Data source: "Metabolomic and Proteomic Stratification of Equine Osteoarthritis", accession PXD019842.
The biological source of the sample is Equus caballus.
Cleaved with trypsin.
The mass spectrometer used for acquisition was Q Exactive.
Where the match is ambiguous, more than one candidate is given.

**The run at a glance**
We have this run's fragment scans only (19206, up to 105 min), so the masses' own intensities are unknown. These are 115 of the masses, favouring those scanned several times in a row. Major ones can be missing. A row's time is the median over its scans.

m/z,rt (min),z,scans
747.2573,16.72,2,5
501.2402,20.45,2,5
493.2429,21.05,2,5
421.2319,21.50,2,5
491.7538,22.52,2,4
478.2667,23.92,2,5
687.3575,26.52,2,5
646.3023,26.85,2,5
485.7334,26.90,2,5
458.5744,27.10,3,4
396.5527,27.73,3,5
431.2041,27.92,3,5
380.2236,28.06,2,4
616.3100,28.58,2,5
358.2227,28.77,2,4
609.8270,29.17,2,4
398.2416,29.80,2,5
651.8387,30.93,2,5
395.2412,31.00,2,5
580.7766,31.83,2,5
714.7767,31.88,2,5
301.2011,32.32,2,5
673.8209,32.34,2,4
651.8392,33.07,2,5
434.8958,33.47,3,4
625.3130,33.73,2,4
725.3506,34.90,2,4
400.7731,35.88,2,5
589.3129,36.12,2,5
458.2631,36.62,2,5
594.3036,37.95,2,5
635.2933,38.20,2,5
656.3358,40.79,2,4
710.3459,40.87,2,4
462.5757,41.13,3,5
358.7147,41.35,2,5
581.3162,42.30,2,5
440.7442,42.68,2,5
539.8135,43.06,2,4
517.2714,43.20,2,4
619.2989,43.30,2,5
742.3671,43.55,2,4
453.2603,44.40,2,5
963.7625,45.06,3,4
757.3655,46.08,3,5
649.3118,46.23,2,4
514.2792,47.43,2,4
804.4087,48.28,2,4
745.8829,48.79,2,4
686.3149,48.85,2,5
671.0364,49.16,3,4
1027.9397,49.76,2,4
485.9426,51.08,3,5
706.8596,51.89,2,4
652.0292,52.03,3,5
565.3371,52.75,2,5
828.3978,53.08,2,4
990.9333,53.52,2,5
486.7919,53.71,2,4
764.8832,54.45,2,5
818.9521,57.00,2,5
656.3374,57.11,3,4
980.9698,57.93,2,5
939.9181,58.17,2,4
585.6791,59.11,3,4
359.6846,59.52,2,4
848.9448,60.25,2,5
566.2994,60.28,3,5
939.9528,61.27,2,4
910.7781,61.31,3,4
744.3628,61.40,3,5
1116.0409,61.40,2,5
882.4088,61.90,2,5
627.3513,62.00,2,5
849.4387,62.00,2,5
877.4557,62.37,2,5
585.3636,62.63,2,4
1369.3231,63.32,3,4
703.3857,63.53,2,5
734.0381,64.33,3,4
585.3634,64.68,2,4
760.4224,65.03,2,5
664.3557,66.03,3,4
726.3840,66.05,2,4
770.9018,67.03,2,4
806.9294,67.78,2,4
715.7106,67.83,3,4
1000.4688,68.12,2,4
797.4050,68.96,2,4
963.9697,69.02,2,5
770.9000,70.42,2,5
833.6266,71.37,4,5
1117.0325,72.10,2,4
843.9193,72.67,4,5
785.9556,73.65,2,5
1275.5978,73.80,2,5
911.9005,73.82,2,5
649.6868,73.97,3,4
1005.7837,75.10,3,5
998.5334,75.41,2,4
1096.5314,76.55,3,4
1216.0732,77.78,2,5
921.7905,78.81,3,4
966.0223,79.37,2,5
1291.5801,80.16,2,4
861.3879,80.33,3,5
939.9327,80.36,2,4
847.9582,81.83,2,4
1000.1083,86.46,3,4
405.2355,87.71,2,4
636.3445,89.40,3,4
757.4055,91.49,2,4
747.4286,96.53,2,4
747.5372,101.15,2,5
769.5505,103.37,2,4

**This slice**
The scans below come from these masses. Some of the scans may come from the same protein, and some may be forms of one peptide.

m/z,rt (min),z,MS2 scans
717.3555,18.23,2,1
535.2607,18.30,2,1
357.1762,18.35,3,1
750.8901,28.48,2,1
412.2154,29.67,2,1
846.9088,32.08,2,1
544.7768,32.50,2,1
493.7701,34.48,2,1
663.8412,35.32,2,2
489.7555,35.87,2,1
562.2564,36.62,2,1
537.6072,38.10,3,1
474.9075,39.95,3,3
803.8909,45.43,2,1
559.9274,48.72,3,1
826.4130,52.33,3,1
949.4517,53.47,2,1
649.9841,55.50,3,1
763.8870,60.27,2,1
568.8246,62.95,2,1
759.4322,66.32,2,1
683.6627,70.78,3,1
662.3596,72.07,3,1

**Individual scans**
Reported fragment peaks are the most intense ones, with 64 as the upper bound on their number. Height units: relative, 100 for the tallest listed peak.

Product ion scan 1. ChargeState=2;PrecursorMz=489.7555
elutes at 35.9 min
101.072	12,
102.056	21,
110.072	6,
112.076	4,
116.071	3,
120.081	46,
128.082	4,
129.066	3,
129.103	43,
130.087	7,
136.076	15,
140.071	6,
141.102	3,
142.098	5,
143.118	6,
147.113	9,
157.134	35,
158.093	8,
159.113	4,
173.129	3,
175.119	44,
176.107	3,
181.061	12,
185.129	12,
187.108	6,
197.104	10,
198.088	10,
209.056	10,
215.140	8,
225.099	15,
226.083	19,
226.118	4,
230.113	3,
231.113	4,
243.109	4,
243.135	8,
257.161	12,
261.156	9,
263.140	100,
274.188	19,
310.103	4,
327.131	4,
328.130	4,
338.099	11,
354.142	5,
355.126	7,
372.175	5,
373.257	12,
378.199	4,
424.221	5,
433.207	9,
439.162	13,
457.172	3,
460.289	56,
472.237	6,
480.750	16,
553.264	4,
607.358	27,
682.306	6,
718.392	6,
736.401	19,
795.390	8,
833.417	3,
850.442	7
Ranked matches:
- QNEFSVVR 99%
Fragment ions:
- y(1), 175.119
- y(2), 274.188
- y(3), 373.257
- y(4), 460.289
- y(5), 607.358
- y(6), 736.401
- y(7), 850.442
- b(2), 243.109
- y(1)-NH3, 158.093
- y(2)-NH3, 257.161
- y(6)-H2O, 718.392
- y(7)-NH3, 833.417
- b(2)-H2O, 225.099
- b(2)-NH3, 226.083
- b(3)-H2O, 354.142
- b(3)-NH3, 355.126
- a(1), 101.072
- precursor-H2O 2+, 480.750
- SV-CO internal, 159.113
- SV internal, 187.108
- imm E, 102.056
- imm F, 120.081

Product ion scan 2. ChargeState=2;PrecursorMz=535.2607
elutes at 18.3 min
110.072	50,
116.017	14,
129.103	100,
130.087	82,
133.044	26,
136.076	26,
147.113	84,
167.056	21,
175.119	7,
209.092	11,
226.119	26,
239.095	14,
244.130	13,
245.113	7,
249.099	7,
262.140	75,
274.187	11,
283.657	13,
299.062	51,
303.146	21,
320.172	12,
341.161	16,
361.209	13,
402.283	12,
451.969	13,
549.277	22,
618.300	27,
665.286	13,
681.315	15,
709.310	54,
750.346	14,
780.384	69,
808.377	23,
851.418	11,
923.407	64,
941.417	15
Ranked matches:
- YRGATC(cam)VDK 99%
Fragment ions:
- y(1), 147.113
- y(2), 262.140
- y(3), 361.209
- y(7), 750.346
- b(2), 320.172
- b(5), 549.277
- b(6), 709.310
- b(7), 808.377
- b(8), 923.407
- y(1)-H2O, 129.103
- y(1)-NH3, 130.087
- y(2)-H2O, 244.130
- y(2)-NH3, 245.113
- b(2)-NH3, 303.146
- a(6), 681.315
- a(7), 780.384
- imm C(cam), 133.044
- imm Y, 136.076

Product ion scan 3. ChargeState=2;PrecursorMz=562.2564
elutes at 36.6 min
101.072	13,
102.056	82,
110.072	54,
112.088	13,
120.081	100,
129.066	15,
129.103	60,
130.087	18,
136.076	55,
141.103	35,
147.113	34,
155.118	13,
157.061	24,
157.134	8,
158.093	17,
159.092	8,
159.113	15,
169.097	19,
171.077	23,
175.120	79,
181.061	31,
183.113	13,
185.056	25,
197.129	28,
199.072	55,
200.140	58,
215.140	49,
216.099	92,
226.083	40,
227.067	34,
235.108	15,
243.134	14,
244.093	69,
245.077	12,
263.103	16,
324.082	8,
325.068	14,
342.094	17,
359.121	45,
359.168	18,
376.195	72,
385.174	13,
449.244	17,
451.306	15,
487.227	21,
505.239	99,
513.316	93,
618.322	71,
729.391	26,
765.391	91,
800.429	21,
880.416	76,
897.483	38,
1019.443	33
Ranked matches:
- NEDFLESNR 99%
Fragment ions:
- y(1), 175.120
- y(3), 376.195
- y(4), 505.239
- y(5), 618.322
- y(6), 765.391
- y(7), 880.416
- b(2), 244.093
- b(3), 359.121
- y(1)-NH3, 158.093
- y(3)-NH3, 359.168
- y(4)-H2O, 487.227
- b(2)-H2O, 226.083
- b(2)-NH3, 227.067
- b(3)-NH3, 342.094
- a(2), 216.099
- LE-CO internal, 215.140
- DF-CO internal, 235.108
- LE internal, 243.134
- ED internal, 245.077
- DF internal, 263.103
- imm E, 102.056
- imm R-NH3, 112.088
- imm F, 120.081

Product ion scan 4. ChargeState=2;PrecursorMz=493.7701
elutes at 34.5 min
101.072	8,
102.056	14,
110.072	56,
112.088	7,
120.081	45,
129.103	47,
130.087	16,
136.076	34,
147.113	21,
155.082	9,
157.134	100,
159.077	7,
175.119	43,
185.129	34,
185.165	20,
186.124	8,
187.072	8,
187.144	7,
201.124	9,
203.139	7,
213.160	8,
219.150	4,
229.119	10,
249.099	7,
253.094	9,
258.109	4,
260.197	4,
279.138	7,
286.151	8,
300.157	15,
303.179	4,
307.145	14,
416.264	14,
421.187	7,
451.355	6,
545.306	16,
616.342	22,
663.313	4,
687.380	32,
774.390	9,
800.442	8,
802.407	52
Ranked matches:
- ALDAAELQR 99%
Fragment ions:
- y(1), 175.119
- y(2), 303.179
- y(3), 416.264
- y(4), 545.306
- y(5), 616.342
- y(6), 687.380
- y(7), 802.407
- b(2), 185.129
- b(3), 300.157
- y(2)-NH3, 286.151
- a(2), 157.134
- DA-CO internal, 159.077
- DA internal, 187.072
- LD-CO internal, 201.124
- LD internal, 229.119
- DAA internal, 258.109
- imm Q, 101.072
- imm E, 102.056
- imm R-NH3, 112.088

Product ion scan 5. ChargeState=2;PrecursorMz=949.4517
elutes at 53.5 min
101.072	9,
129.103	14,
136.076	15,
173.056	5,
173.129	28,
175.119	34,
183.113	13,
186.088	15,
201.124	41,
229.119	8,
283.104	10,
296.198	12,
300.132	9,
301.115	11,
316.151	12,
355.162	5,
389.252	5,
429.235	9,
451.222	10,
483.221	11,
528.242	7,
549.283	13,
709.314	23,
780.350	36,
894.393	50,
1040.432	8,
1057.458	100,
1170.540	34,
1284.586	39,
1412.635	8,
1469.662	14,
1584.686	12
Ranked matches:
- LSLDGQNIYNAC(cam)C(cam)TLR 99%
Fragment ions:
- y(1), 175.119
- y(3), 389.252
- y(4), 549.283
- y(5), 709.314
- y(6), 780.350
- y(7), 894.393
- y(8), 1057.458
- y(9), 1170.540
- y(10), 1284.586
- y(11), 1412.635
- y(12), 1469.662
- y(13), 1584.686
- b(2), 201.124
- b(4), 429.235
- y(8)-NH3, 1040.432
- b(2)-H2O, 183.113
- b(3)-H2O, 296.198
- a(2), 173.129
- DG internal, 173.056
- GQ internal, 186.088
- LD internal, 229.119
- GQN internal, 300.132
- DGQ internal, 301.115
- SLD internal, 316.151
- imm Q, 101.072
- imm Y, 136.076

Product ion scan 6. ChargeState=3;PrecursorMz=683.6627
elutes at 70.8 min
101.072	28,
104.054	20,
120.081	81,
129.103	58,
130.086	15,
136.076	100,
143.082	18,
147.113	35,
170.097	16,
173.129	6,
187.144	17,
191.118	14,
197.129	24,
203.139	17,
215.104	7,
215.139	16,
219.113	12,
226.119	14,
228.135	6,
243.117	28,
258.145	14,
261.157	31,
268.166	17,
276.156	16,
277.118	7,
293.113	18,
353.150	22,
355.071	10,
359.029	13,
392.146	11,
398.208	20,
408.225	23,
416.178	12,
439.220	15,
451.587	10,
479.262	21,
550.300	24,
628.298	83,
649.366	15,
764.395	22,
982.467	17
Ranked matches:
- ITAFEDYVQSMDVAAFNK 99%
Fragment ions:
- y(1), 147.113
- y(2), 261.157
- y(3), 408.225
- y(4), 479.262
- y(5), 550.300
- y(6), 649.366
- y(7), 764.395
- y(9), 982.467
- b(2), 215.139
- y(1)-H2O, 129.103
- y(1)-NH3, 130.086
- y(8)-H2O 2+, 439.220
- b(2)-H2O, 197.129
- b(3)-H2O, 268.166
- a(2), 187.144
- AA internal, 143.082
- AF-CO internal, 191.118
- DV internal, 215.104
- AF internal, 219.113
- VQ internal, 228.135
- FE internal, 277.118
- FED internal, 392.146
- imm Q, 101.072
- imm M, 104.054
- imm F, 120.081
- imm Y, 136.076

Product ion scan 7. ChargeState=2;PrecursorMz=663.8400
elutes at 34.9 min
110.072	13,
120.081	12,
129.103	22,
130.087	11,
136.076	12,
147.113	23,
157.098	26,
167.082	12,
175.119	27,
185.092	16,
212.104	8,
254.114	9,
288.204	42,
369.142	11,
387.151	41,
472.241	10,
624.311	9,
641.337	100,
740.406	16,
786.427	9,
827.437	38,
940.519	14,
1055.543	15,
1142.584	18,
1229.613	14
Ranked matches:
- PSSDLSVPSNPAR 99%
Fragment ions:
- y(1), 175.119
- y(6), 641.337
- y(7), 740.406
- y(8), 827.437
- y(9), 940.519
- y(10), 1055.543
- y(11), 1142.584
- y(12), 1229.613
- b(2), 185.092
- b(4), 387.151
- y(6)-NH3, 624.311
- b(2)-H2O, 167.082
- b(3)-H2O, 254.114
- b(4)-H2O, 369.142
- a(2), 157.098
- NP internal, 212.104

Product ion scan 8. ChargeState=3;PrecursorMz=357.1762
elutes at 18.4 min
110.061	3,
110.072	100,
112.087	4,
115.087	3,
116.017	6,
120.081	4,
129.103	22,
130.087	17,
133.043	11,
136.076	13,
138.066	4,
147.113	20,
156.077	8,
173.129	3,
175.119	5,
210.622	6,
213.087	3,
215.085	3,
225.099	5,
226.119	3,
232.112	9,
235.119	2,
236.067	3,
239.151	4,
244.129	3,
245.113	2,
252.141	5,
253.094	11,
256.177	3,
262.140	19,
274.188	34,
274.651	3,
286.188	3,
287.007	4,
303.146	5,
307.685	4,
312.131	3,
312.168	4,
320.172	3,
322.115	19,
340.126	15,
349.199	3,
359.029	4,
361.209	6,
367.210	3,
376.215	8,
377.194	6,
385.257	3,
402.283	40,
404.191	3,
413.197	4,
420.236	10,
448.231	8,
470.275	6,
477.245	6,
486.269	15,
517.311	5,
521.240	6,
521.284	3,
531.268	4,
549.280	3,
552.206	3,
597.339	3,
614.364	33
The same neutral mass as scan 2, at another charge and at about the same time. Recurring here: scan 2's b(2), b(5), y(1), y(2) and y(3).
Ranked matches:
- YRGATC(cam)VDK 99%
Fragment ions:
- y(1), 147.113
- y(2), 262.140
- y(3), 361.209
- y(4), 521.240
- b(2), 320.172
- b(3), 377.194
- b(4), 448.231
- b(5), 549.280
- y(1)-H2O, 129.103
- y(1)-NH3, 130.087
- y(2)-H2O, 244.129
- y(2)-NH3, 245.113
- b(2)-NH3, 303.146
- b(5)-H2O, 531.268
- a(3), 349.199
- a(4), 420.236
- a(5), 521.284
- imm R-NH3, 112.087
- imm C(cam), 133.043
- imm Y, 136.076

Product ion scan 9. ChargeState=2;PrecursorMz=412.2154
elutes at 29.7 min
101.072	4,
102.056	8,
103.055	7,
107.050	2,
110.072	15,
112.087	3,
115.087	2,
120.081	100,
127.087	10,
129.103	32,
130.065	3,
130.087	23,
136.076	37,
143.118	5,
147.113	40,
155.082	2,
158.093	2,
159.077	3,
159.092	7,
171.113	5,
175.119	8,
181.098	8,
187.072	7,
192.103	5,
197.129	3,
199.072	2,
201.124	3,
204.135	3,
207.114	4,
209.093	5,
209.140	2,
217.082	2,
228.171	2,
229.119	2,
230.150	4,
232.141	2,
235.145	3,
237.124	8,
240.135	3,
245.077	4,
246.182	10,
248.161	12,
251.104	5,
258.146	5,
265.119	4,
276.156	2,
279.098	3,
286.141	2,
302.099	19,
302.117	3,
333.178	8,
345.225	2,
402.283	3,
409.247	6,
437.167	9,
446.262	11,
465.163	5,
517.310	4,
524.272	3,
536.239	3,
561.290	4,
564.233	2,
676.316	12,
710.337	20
Ranked matches:
- IGEDYVK 95%
Fragment ions:
- y(1), 147.113
- y(2), 246.182
- y(3), 409.247
- y(4), 524.272
- y(6), 710.337
- b(2), 171.113
- y(1)-H2O, 129.103
- y(1)-NH3, 130.087
- y(2)-H2O, 228.171
- a(2), 143.118
- GED internal, 302.099
- GEDY internal, 465.163
- imm E, 102.056
- imm Y, 136.076

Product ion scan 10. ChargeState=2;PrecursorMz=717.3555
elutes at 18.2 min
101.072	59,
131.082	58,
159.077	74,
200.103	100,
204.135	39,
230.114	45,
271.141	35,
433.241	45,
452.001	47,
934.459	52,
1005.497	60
Ranked matches:
- SAAQAAAQTNSSAAGK 90%
Fragment ions:
- y(2), 204.135
- y(5), 433.241
- y(10), 934.459
- y(11), 1005.497
- b(2), 159.077
- b(3), 230.114
- a(2), 131.082
- AQ internal, 200.103
- AAQ internal, 271.141
- imm Q, 101.072

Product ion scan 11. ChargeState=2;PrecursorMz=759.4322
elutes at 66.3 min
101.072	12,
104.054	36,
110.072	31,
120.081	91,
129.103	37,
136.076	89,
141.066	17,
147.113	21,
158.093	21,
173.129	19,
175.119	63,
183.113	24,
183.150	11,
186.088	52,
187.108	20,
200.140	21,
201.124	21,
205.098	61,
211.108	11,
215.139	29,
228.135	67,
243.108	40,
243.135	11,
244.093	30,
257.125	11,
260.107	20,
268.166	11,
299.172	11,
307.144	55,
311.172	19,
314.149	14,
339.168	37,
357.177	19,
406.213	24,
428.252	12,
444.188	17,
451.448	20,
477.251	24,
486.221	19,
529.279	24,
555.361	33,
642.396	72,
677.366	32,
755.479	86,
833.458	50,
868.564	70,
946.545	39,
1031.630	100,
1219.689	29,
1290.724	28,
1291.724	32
Ranked matches:
- INAGMYILSPAVLR 99%
Fragment ions:
- y(1), 175.119
- y(5), 555.361
- y(6), 642.396
- y(7), 755.479
- y(8), 868.564
- y(9), 1031.630
- y(11), 1219.689
- y(12), 1290.724
- b(2), 228.135
- b(3), 299.172
- y(1)-NH3, 158.093
- b(2)-NH3, 211.108
- b(4)-NH3, 339.168
- a(2), 200.140
- LS-CO internal, 173.129
- LS-H2O internal, 183.113
- NA internal, 186.088
- LS internal, 201.124
- NAG internal, 243.108
- AGM internal, 260.107
- PAV internal, 268.166
- imm M, 104.054
- imm Y, 136.076
- y(12) iso1, 1291.724
Further peaks fit a co-eluting peptide: FGANAILGVSLAVC(cam)K/2 at m/z 760.42, with y(1) 147.113, b(2) 205.098, y(2) 307.144, y(3) 406.213, y(4) 477.251, y(6) 677.366, y(8) 833.458, y(9) 946.545

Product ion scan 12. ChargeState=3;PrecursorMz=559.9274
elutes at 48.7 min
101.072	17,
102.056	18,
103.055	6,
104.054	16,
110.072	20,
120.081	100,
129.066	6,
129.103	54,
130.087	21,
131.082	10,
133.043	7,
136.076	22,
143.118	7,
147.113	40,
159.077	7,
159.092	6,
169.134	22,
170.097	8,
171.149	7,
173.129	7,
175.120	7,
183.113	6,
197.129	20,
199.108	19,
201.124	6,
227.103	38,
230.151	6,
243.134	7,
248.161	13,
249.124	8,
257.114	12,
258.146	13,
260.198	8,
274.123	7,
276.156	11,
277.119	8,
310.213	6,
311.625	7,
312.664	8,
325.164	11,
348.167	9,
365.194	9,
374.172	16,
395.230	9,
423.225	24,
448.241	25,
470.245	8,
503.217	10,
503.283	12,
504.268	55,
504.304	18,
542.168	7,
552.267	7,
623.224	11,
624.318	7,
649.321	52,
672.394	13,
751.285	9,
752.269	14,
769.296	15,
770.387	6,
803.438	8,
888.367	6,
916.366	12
Ranked matches:
- QVHC(cam)DEFIPEFEK 99%
Fragment ions:
- y(1), 147.113
- y(2), 276.156
- y(3), 423.225
- y(4), 552.267
- y(5), 649.321
- y(5) 2+, 325.164
- b(3), 365.194
- b(6), 769.296
- b(7), 916.366
- y(1)-H2O, 129.103
- y(1)-NH3, 130.087
- y(2)-H2O, 258.146
- b(3)-NH3, 348.167
- b(5)-NH3, 623.224
- b(5)-H2O 2+, 311.625
- b(6)-H2O, 751.285
- b(6)-NH3, 752.269
- a(1), 101.072
- a(7), 888.367
- PE-CO internal, 199.108
- PE internal, 227.103
- EF-CO internal, 249.124
- EF internal, 277.119
- PEF internal, 374.172
- PEFE internal, 503.217
- HC(cam)DE internal, 542.168
- imm E, 102.056
- imm H, 110.072
- imm F, 120.081
- imm C(cam), 133.043

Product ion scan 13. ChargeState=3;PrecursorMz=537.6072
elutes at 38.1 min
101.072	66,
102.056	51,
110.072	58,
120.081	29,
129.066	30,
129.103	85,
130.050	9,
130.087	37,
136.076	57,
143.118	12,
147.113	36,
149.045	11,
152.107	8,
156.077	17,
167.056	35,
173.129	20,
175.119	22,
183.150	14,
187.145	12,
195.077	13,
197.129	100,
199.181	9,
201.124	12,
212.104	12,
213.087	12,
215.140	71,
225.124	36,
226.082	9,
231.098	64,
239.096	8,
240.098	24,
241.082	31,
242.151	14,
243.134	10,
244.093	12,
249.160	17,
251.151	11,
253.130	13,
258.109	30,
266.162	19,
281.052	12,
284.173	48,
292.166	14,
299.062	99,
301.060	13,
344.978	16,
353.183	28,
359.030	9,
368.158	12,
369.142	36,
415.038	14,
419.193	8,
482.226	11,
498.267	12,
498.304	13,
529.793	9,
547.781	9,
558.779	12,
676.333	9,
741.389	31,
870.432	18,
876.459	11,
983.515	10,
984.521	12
Ranked matches:
- ELQEQLENETLHK 99%
Fragment ions:
- y(1), 147.113
- y(2), 284.173
- y(4), 498.304
- y(8), 983.515
- b(2), 243.134
- y(1)-H2O, 129.103
- y(1)-NH3, 130.087
- y(2)-H2O, 266.162
- y(9)-NH3 2+, 547.781
- y(11)-NH3 2+, 676.333
- b(2)-H2O, 225.124
- b(3)-H2O, 353.183
- b(4)-H2O, 482.226
- a(1), 102.056
- a(2), 215.140
- imm Q, 101.072
- imm H, 110.072
- y(8) iso1, 984.521

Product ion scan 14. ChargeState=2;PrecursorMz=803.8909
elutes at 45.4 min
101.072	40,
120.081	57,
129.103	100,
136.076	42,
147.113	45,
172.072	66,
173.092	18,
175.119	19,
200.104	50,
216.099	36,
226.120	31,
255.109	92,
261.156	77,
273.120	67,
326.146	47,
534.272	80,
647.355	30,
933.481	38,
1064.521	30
Ranked matches:
- GNTAAQMSQALC(cam)LNK 99%
Fragment ions:
- y(1), 147.113
- y(2), 261.156
- y(4), 534.272
- y(5), 647.355
- y(8), 933.481
- y(9), 1064.521
- b(2), 172.072
- b(3), 273.120
- y(1)-H2O, 129.103
- b(3)-H2O, 255.109
- b(4)-H2O, 326.146
- TA internal, 173.092
- AQ internal, 200.104
- NT internal, 216.099
- imm Q, 101.072

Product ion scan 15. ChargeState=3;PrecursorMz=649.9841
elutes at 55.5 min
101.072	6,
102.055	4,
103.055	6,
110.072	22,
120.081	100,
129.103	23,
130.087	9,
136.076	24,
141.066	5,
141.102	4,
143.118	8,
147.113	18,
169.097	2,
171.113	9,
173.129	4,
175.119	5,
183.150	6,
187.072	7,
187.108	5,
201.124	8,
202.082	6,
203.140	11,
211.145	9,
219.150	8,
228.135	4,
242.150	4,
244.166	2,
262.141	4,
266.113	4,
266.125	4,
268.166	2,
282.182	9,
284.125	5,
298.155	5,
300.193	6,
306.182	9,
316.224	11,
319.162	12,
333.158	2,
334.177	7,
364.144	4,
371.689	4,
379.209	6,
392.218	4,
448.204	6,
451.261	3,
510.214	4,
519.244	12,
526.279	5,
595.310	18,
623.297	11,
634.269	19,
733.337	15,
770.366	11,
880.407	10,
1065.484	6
Ranked matches:
- M(ox)PHQLFIGGAFVDAEGDK 98%
Fragment ions:
- y(1), 147.113
- y(2), 262.141
- y(3), 319.162
- y(4), 448.204
- y(5), 519.244
- y(6), 634.269
- y(7), 733.337
- y(8), 880.407
- y(11), 1065.484
- b(4), 510.214
- b(5), 623.297
- b(6), 770.366
- y(1)-H2O, 129.103
- y(1)-NH3, 130.087
- b(3)-H2O, 364.144
- IG-CO internal, 143.118
- IG internal, 171.113
- DA internal, 187.072
- IGG internal, 228.135
- QL internal, 242.150
- HQ internal, 266.125
- GGAF internal, 333.158
- HQL internal, 379.209
- HQLF internal, 526.279
- imm Q, 101.072
- imm E, 102.055
- imm H, 110.072
- imm F, 120.081

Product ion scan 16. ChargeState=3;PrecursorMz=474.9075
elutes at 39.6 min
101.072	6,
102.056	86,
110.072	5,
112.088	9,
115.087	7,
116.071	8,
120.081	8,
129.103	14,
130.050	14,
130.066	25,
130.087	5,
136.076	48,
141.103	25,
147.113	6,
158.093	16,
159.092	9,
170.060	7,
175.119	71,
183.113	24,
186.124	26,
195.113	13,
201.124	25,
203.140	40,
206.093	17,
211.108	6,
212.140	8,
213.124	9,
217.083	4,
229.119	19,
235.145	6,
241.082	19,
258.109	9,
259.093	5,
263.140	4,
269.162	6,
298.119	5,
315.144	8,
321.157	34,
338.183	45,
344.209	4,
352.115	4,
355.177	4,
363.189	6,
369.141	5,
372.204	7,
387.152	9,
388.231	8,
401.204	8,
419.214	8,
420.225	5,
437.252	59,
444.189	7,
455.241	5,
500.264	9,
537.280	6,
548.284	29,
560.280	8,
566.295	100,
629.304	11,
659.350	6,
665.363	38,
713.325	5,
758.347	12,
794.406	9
Ranked matches:
- (cam)-KWQEEVEVYR 90%
Fragment ions:
- y(1), 175.119
- y(2), 338.183
- y(3), 437.252
- y(4), 566.295
- y(5), 665.363
- y(6), 794.406
- b(1), 186.124
- b(2), 372.204
- b(3), 500.264
- b(4), 629.304
- b(5), 758.347
- y(1)-NH3, 158.093
- y(2)-NH3, 321.157
- y(3)-NH3, 420.225
- y(4)-H2O, 548.284
- b(2)-NH3, 355.177
- a(2), 344.209
- EV-CO internal, 201.124
- EV-H2O internal, 211.108
- EV internal, 229.119
- VY-CO internal, 235.145
- EE-H2O internal, 241.082
- QE internal, 258.109
- EE internal, 259.093
- VY internal, 263.140
- WQ internal, 315.144
- QEE-H2O internal, 369.141
- QEE internal, 387.152
- WQE internal, 444.189
- imm Q, 101.072
- imm E, 102.056
- imm R-NH3, 112.088
- imm Y, 136.076
- imm W, 159.092

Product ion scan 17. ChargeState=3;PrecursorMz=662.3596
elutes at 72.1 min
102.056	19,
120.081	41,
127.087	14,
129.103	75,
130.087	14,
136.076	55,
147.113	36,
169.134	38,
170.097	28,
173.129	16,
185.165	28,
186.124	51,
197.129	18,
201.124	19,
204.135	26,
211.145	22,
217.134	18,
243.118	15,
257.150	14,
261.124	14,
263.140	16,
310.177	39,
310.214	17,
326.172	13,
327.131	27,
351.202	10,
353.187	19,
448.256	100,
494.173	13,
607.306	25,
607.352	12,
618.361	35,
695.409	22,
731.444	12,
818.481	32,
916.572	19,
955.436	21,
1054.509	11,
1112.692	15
Ranked matches:
- LPNDVTEGEVISLGLPFGK 99%
Fragment ions:
- y(1), 147.113
- y(2), 204.135
- y(3), 351.202
- y(4), 448.256
- y(6), 618.361
- y(7), 731.444
- y(8), 818.481
- b(2), 211.145
- b(9), 955.436
- b(10), 1054.509
- y(1)-H2O, 129.103
- y(1)-NH3, 130.087
- y(2)-H2O, 186.124
- PND internal, 327.131
- imm E, 102.056
- imm F, 120.081

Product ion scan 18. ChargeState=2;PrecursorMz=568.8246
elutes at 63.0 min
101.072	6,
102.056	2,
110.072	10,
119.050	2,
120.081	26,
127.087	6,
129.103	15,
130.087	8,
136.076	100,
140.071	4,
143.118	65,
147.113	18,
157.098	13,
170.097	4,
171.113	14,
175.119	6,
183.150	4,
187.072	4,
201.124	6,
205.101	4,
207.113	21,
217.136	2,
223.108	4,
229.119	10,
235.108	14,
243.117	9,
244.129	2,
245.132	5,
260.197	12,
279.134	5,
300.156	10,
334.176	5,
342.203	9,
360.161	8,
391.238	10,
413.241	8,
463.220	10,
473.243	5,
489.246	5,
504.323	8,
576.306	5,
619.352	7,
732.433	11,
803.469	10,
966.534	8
Ranked matches:
- AVYAIDLMLK 99%
Fragment ions:
- y(1), 147.113
- y(2), 260.197
- y(3), 391.238
- y(4), 504.323
- y(5), 619.352
- y(6), 732.433
- y(7), 803.469
- y(8), 966.534
- b(2), 171.113
- b(3), 334.176
- y(1)-H2O, 129.103
- y(1)-NH3, 130.087
- a(2), 143.118
- ID-CO internal, 201.124
- YA-CO internal, 207.113
- LM-CO internal, 217.136
- ID internal, 229.119
- YA internal, 235.108
- LM internal, 245.132
- AID internal, 300.156
- IDL internal, 342.203
- DLM internal, 360.161
- AIDL internal, 413.241
- YAID internal, 463.220
- IDLM internal, 473.243
- imm Y, 136.076

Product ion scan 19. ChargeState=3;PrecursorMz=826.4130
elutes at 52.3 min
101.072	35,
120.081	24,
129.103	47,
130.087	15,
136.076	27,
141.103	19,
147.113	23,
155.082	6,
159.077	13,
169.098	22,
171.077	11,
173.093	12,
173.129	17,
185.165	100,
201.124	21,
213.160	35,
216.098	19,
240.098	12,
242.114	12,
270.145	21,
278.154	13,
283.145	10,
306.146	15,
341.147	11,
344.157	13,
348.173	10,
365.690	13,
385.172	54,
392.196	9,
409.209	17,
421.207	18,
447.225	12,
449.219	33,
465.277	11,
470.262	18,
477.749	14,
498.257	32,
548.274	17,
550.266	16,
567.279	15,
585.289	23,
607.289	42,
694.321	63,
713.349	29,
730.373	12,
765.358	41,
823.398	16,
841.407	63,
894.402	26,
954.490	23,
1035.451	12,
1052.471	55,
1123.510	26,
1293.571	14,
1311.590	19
Ranked matches:
- VIPATDLSQQISTAGTEASGTGNMK 99%
Fragment ions:
- y(1), 147.113
- y(2), 278.154
- y(3), 392.196
- y(4), 449.219
- y(5), 550.266
- y(6), 607.289
- y(7), 694.321
- y(8), 765.358
- y(9), 894.402
- y(11), 1052.471
- y(12), 1123.510
- y(14), 1311.590
- b(2), 213.160
- y(1)-H2O, 129.103
- y(1)-NH3, 130.087
- y(11)-NH3, 1035.451
- y(14)-H2O, 1293.571
- a(2), 185.165
- PA-CO internal, 141.103
- AT-H2O internal, 155.082
- GT internal, 159.077
- PA internal, 169.098
- AT internal, 173.093
- LS-CO internal, 173.129
- LS internal, 201.124
- SQ internal, 216.098
- PAT internal, 270.145
- SQQ internal, 344.157
- PATD internal, 385.172
- PATDL internal, 498.257
- PATDLS internal, 585.289
- imm Q, 101.072

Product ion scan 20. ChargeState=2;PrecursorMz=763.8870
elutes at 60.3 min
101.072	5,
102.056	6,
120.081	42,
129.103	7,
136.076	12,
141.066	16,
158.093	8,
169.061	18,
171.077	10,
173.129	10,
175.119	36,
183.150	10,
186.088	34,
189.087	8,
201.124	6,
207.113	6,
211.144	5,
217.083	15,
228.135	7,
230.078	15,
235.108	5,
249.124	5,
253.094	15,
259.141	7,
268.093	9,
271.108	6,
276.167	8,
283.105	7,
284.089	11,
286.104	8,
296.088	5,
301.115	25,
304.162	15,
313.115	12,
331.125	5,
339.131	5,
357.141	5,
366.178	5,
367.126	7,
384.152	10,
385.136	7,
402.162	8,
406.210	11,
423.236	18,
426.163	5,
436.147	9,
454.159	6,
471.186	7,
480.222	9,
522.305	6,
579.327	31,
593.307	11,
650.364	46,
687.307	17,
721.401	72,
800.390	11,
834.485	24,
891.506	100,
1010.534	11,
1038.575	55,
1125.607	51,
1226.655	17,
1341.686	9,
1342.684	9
Ranked matches:
- ANDTSFGLAAGVFTR 99%
Fragment ions:
- y(1), 175.119
- y(2), 276.167
- y(3), 423.236
- y(4), 522.305
- y(5), 579.327
- y(6), 650.364
- y(7), 721.401
- y(8), 834.485
- y(9), 891.506
- y(10), 1038.575
- y(11), 1125.607
- y(12), 1226.655
- y(13), 1341.686
- b(2), 186.088
- b(3), 301.115
- b(4), 402.162
- y(2)-NH3, 259.141
- y(3)-NH3, 406.210
- b(2)-NH3, 169.061
- b(3)-H2O, 283.105
- b(3)-NH3, 284.089
- b(4)-H2O, 384.152
- b(4)-NH3, 385.136
- b(5)-H2O, 471.186
- a(2), 158.093
- TS-H2O internal, 171.077
- TS internal, 189.087
- SF-CO internal, 207.113
- DT internal, 217.083
- AGV internal, 228.135
- ND internal, 230.078
- SF internal, 235.108
- FT internal, 249.124
- NDT-H2O internal, 313.115
- NDT internal, 331.125
- imm F, 120.081
- y(13) iso1, 1342.684

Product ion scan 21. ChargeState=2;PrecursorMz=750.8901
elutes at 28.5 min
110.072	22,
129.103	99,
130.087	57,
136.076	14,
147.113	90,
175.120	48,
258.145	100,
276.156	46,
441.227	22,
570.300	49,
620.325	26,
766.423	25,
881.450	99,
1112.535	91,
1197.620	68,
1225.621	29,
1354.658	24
Ranked matches:
- GGARVEPVDSSGIEK 90%
Fragment ions:
- y(1), 147.113
- y(2), 276.156
- y(6), 620.325
- b(6), 570.300
- b(8), 766.423
- b(9), 881.450
- b(9) 2+, 441.227
- b(12), 1112.535
- b(13), 1225.621
- b(14), 1354.658
- y(1)-H2O, 129.103
- y(1)-NH3, 130.087
- y(2)-H2O, 258.145
- a(13), 1197.620

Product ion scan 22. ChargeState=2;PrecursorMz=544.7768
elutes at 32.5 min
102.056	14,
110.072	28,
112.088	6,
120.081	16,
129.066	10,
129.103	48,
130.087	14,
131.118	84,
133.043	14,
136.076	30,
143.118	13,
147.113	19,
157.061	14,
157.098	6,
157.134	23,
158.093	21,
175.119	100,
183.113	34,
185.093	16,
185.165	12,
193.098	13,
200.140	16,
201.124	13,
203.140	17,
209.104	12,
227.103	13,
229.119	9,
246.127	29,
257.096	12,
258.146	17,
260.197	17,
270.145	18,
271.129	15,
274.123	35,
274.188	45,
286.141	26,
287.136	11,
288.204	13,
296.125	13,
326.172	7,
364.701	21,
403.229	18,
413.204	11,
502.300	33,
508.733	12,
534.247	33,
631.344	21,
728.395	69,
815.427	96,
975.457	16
Ranked matches:
- LC(cam)SPEVVER 99%
Fragment ions:
- y(1), 175.119
- y(3), 403.229
- y(4), 502.300
- y(5), 631.344
- y(6), 728.395
- y(6) 2+, 364.701
- y(7), 815.427
- y(8), 975.457
- b(2), 274.123
- y(1)-NH3, 158.093
- y(2)-NH3, 287.136
- a(2), 246.127
- PEV internal, 326.172
- SPEV internal, 413.204
- imm E, 102.056
- imm R-NH3, 112.088
- imm C(cam), 133.043

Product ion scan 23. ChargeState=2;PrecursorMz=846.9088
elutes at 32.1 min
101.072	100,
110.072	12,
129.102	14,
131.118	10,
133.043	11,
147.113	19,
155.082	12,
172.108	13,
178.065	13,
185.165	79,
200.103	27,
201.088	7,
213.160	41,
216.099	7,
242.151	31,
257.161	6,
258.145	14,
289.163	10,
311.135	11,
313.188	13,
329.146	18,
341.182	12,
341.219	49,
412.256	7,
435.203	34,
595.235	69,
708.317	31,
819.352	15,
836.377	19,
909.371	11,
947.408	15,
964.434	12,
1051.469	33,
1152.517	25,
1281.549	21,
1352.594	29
Ranked matches:
- VLQAETSQQLC(cam)C(cam)QK 99%
Fragment ions:
- y(1), 147.113
- y(3), 435.203
- y(4), 595.235
- y(5), 708.317
- y(6), 836.377
- y(7), 964.434
- y(8), 1051.469
- y(9), 1152.517
- y(10), 1281.549
- y(11), 1352.594
- b(2), 213.160
- b(3), 341.219
- b(4), 412.256
- y(1)-H2O, 129.102
- y(2)-H2O, 257.161
- y(2)-NH3, 258.145
- y(6)-NH3, 819.352
- y(7)-NH3, 947.408
- a(2), 185.165
- QA-CO internal, 172.108
- QA internal, 200.103
- AE internal, 201.088
- SQ internal, 216.099
- LQ internal, 242.151
- QAE-H2O internal, 311.135
- LQA internal, 313.188
- QAE internal, 329.146
- imm Q, 101.072
- imm C(cam), 133.043

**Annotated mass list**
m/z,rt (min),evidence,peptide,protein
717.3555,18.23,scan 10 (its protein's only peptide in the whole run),SAAQAAAQTNSSAAGK,SERBP1 (rests on one peptide)
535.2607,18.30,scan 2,YRGATC(cam)VDK,MNDA
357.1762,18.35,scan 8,YRGATC(cam)VDK,MNDA
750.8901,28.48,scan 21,GGARVEPVDSSGIEK,ALDH9A1
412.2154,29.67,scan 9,IGEDYVK,PYGL
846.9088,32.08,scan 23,VLQAETSQQLC(cam)C(cam)QK,SNX6
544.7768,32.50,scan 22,LC(cam)SPEVVER,CASP1
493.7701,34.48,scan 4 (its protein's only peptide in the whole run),ALDAAELQR,EF-hand domain-containing protein (A0A9L0RI54) (rests on one peptide)
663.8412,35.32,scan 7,PSSDLSVPSNPAR,PACSIN2
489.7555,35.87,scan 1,QNEFSVVR,SNX6
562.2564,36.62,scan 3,NEDFLESNR,Ceruloplasmin (F6PQ46)
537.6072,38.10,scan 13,ELQEQLENETLHK,SHTN1
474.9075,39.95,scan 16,(cam)-KWQEEVEVYR,APOA1
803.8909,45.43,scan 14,GNTAAQMSQALC(cam)LNK,SERPINB8
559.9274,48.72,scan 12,QVHC(cam)DEFIPEFEK,TTLL12
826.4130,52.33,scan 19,VIPATDLSQQISTAGTEASGTGNMK,PYGL
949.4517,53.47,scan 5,LSLDGQNIYNAC(cam)C(cam)TLR,PTBP1
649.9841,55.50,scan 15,M(ox)PHQLFIGGAFVDAEGDK,ALDH1L1
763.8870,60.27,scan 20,ANDTSFGLAAGVFTR,ALDH9A1
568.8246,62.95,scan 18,AVYAIDLMLK,TTLL12
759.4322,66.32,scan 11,INAGMYILSPAVLR,GMPPB
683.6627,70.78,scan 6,ITAFEDYVQSMDVAAFNK,EEF1B2
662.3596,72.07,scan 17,LPNDVTEGEVISLGLPFGK,PTBP1

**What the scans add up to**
- Scans 1 and 23: 2 peptides of Sorting nexin (SNX6, A0A9L0T431). These scans cover residues 61-68 and 337-350 of its 394 residues.
- Scans 5 and 17: 2 peptides of Polypyrimidine tract-binding protein 1 (PTBP1, A0A5F5PM08). These scans cover residues 66-84 and 267-282 of its 584 residues.
- Scans 9 and 19: 2 peptides of Alpha-1,4 glucan phosphorylase (PYGL, A0A9L0TSV9). These scans cover residues 508-514 and 657-681 of its 952 residues.
- Scans 12 and 18: 2 peptides of Tubulin tyrosine ligase like 12 (TTLL12, F6WRP1). These scans cover residues 539-551 and 593-602 of its 658 residues.
- Scans 20 and 21: 2 peptides of 4-trimethylaminobutyraldehyde dehydrogenase (ALDH9A1, A0A5F5PK95). These scans cover residues 40-54 and 436-450 of its 495 residues.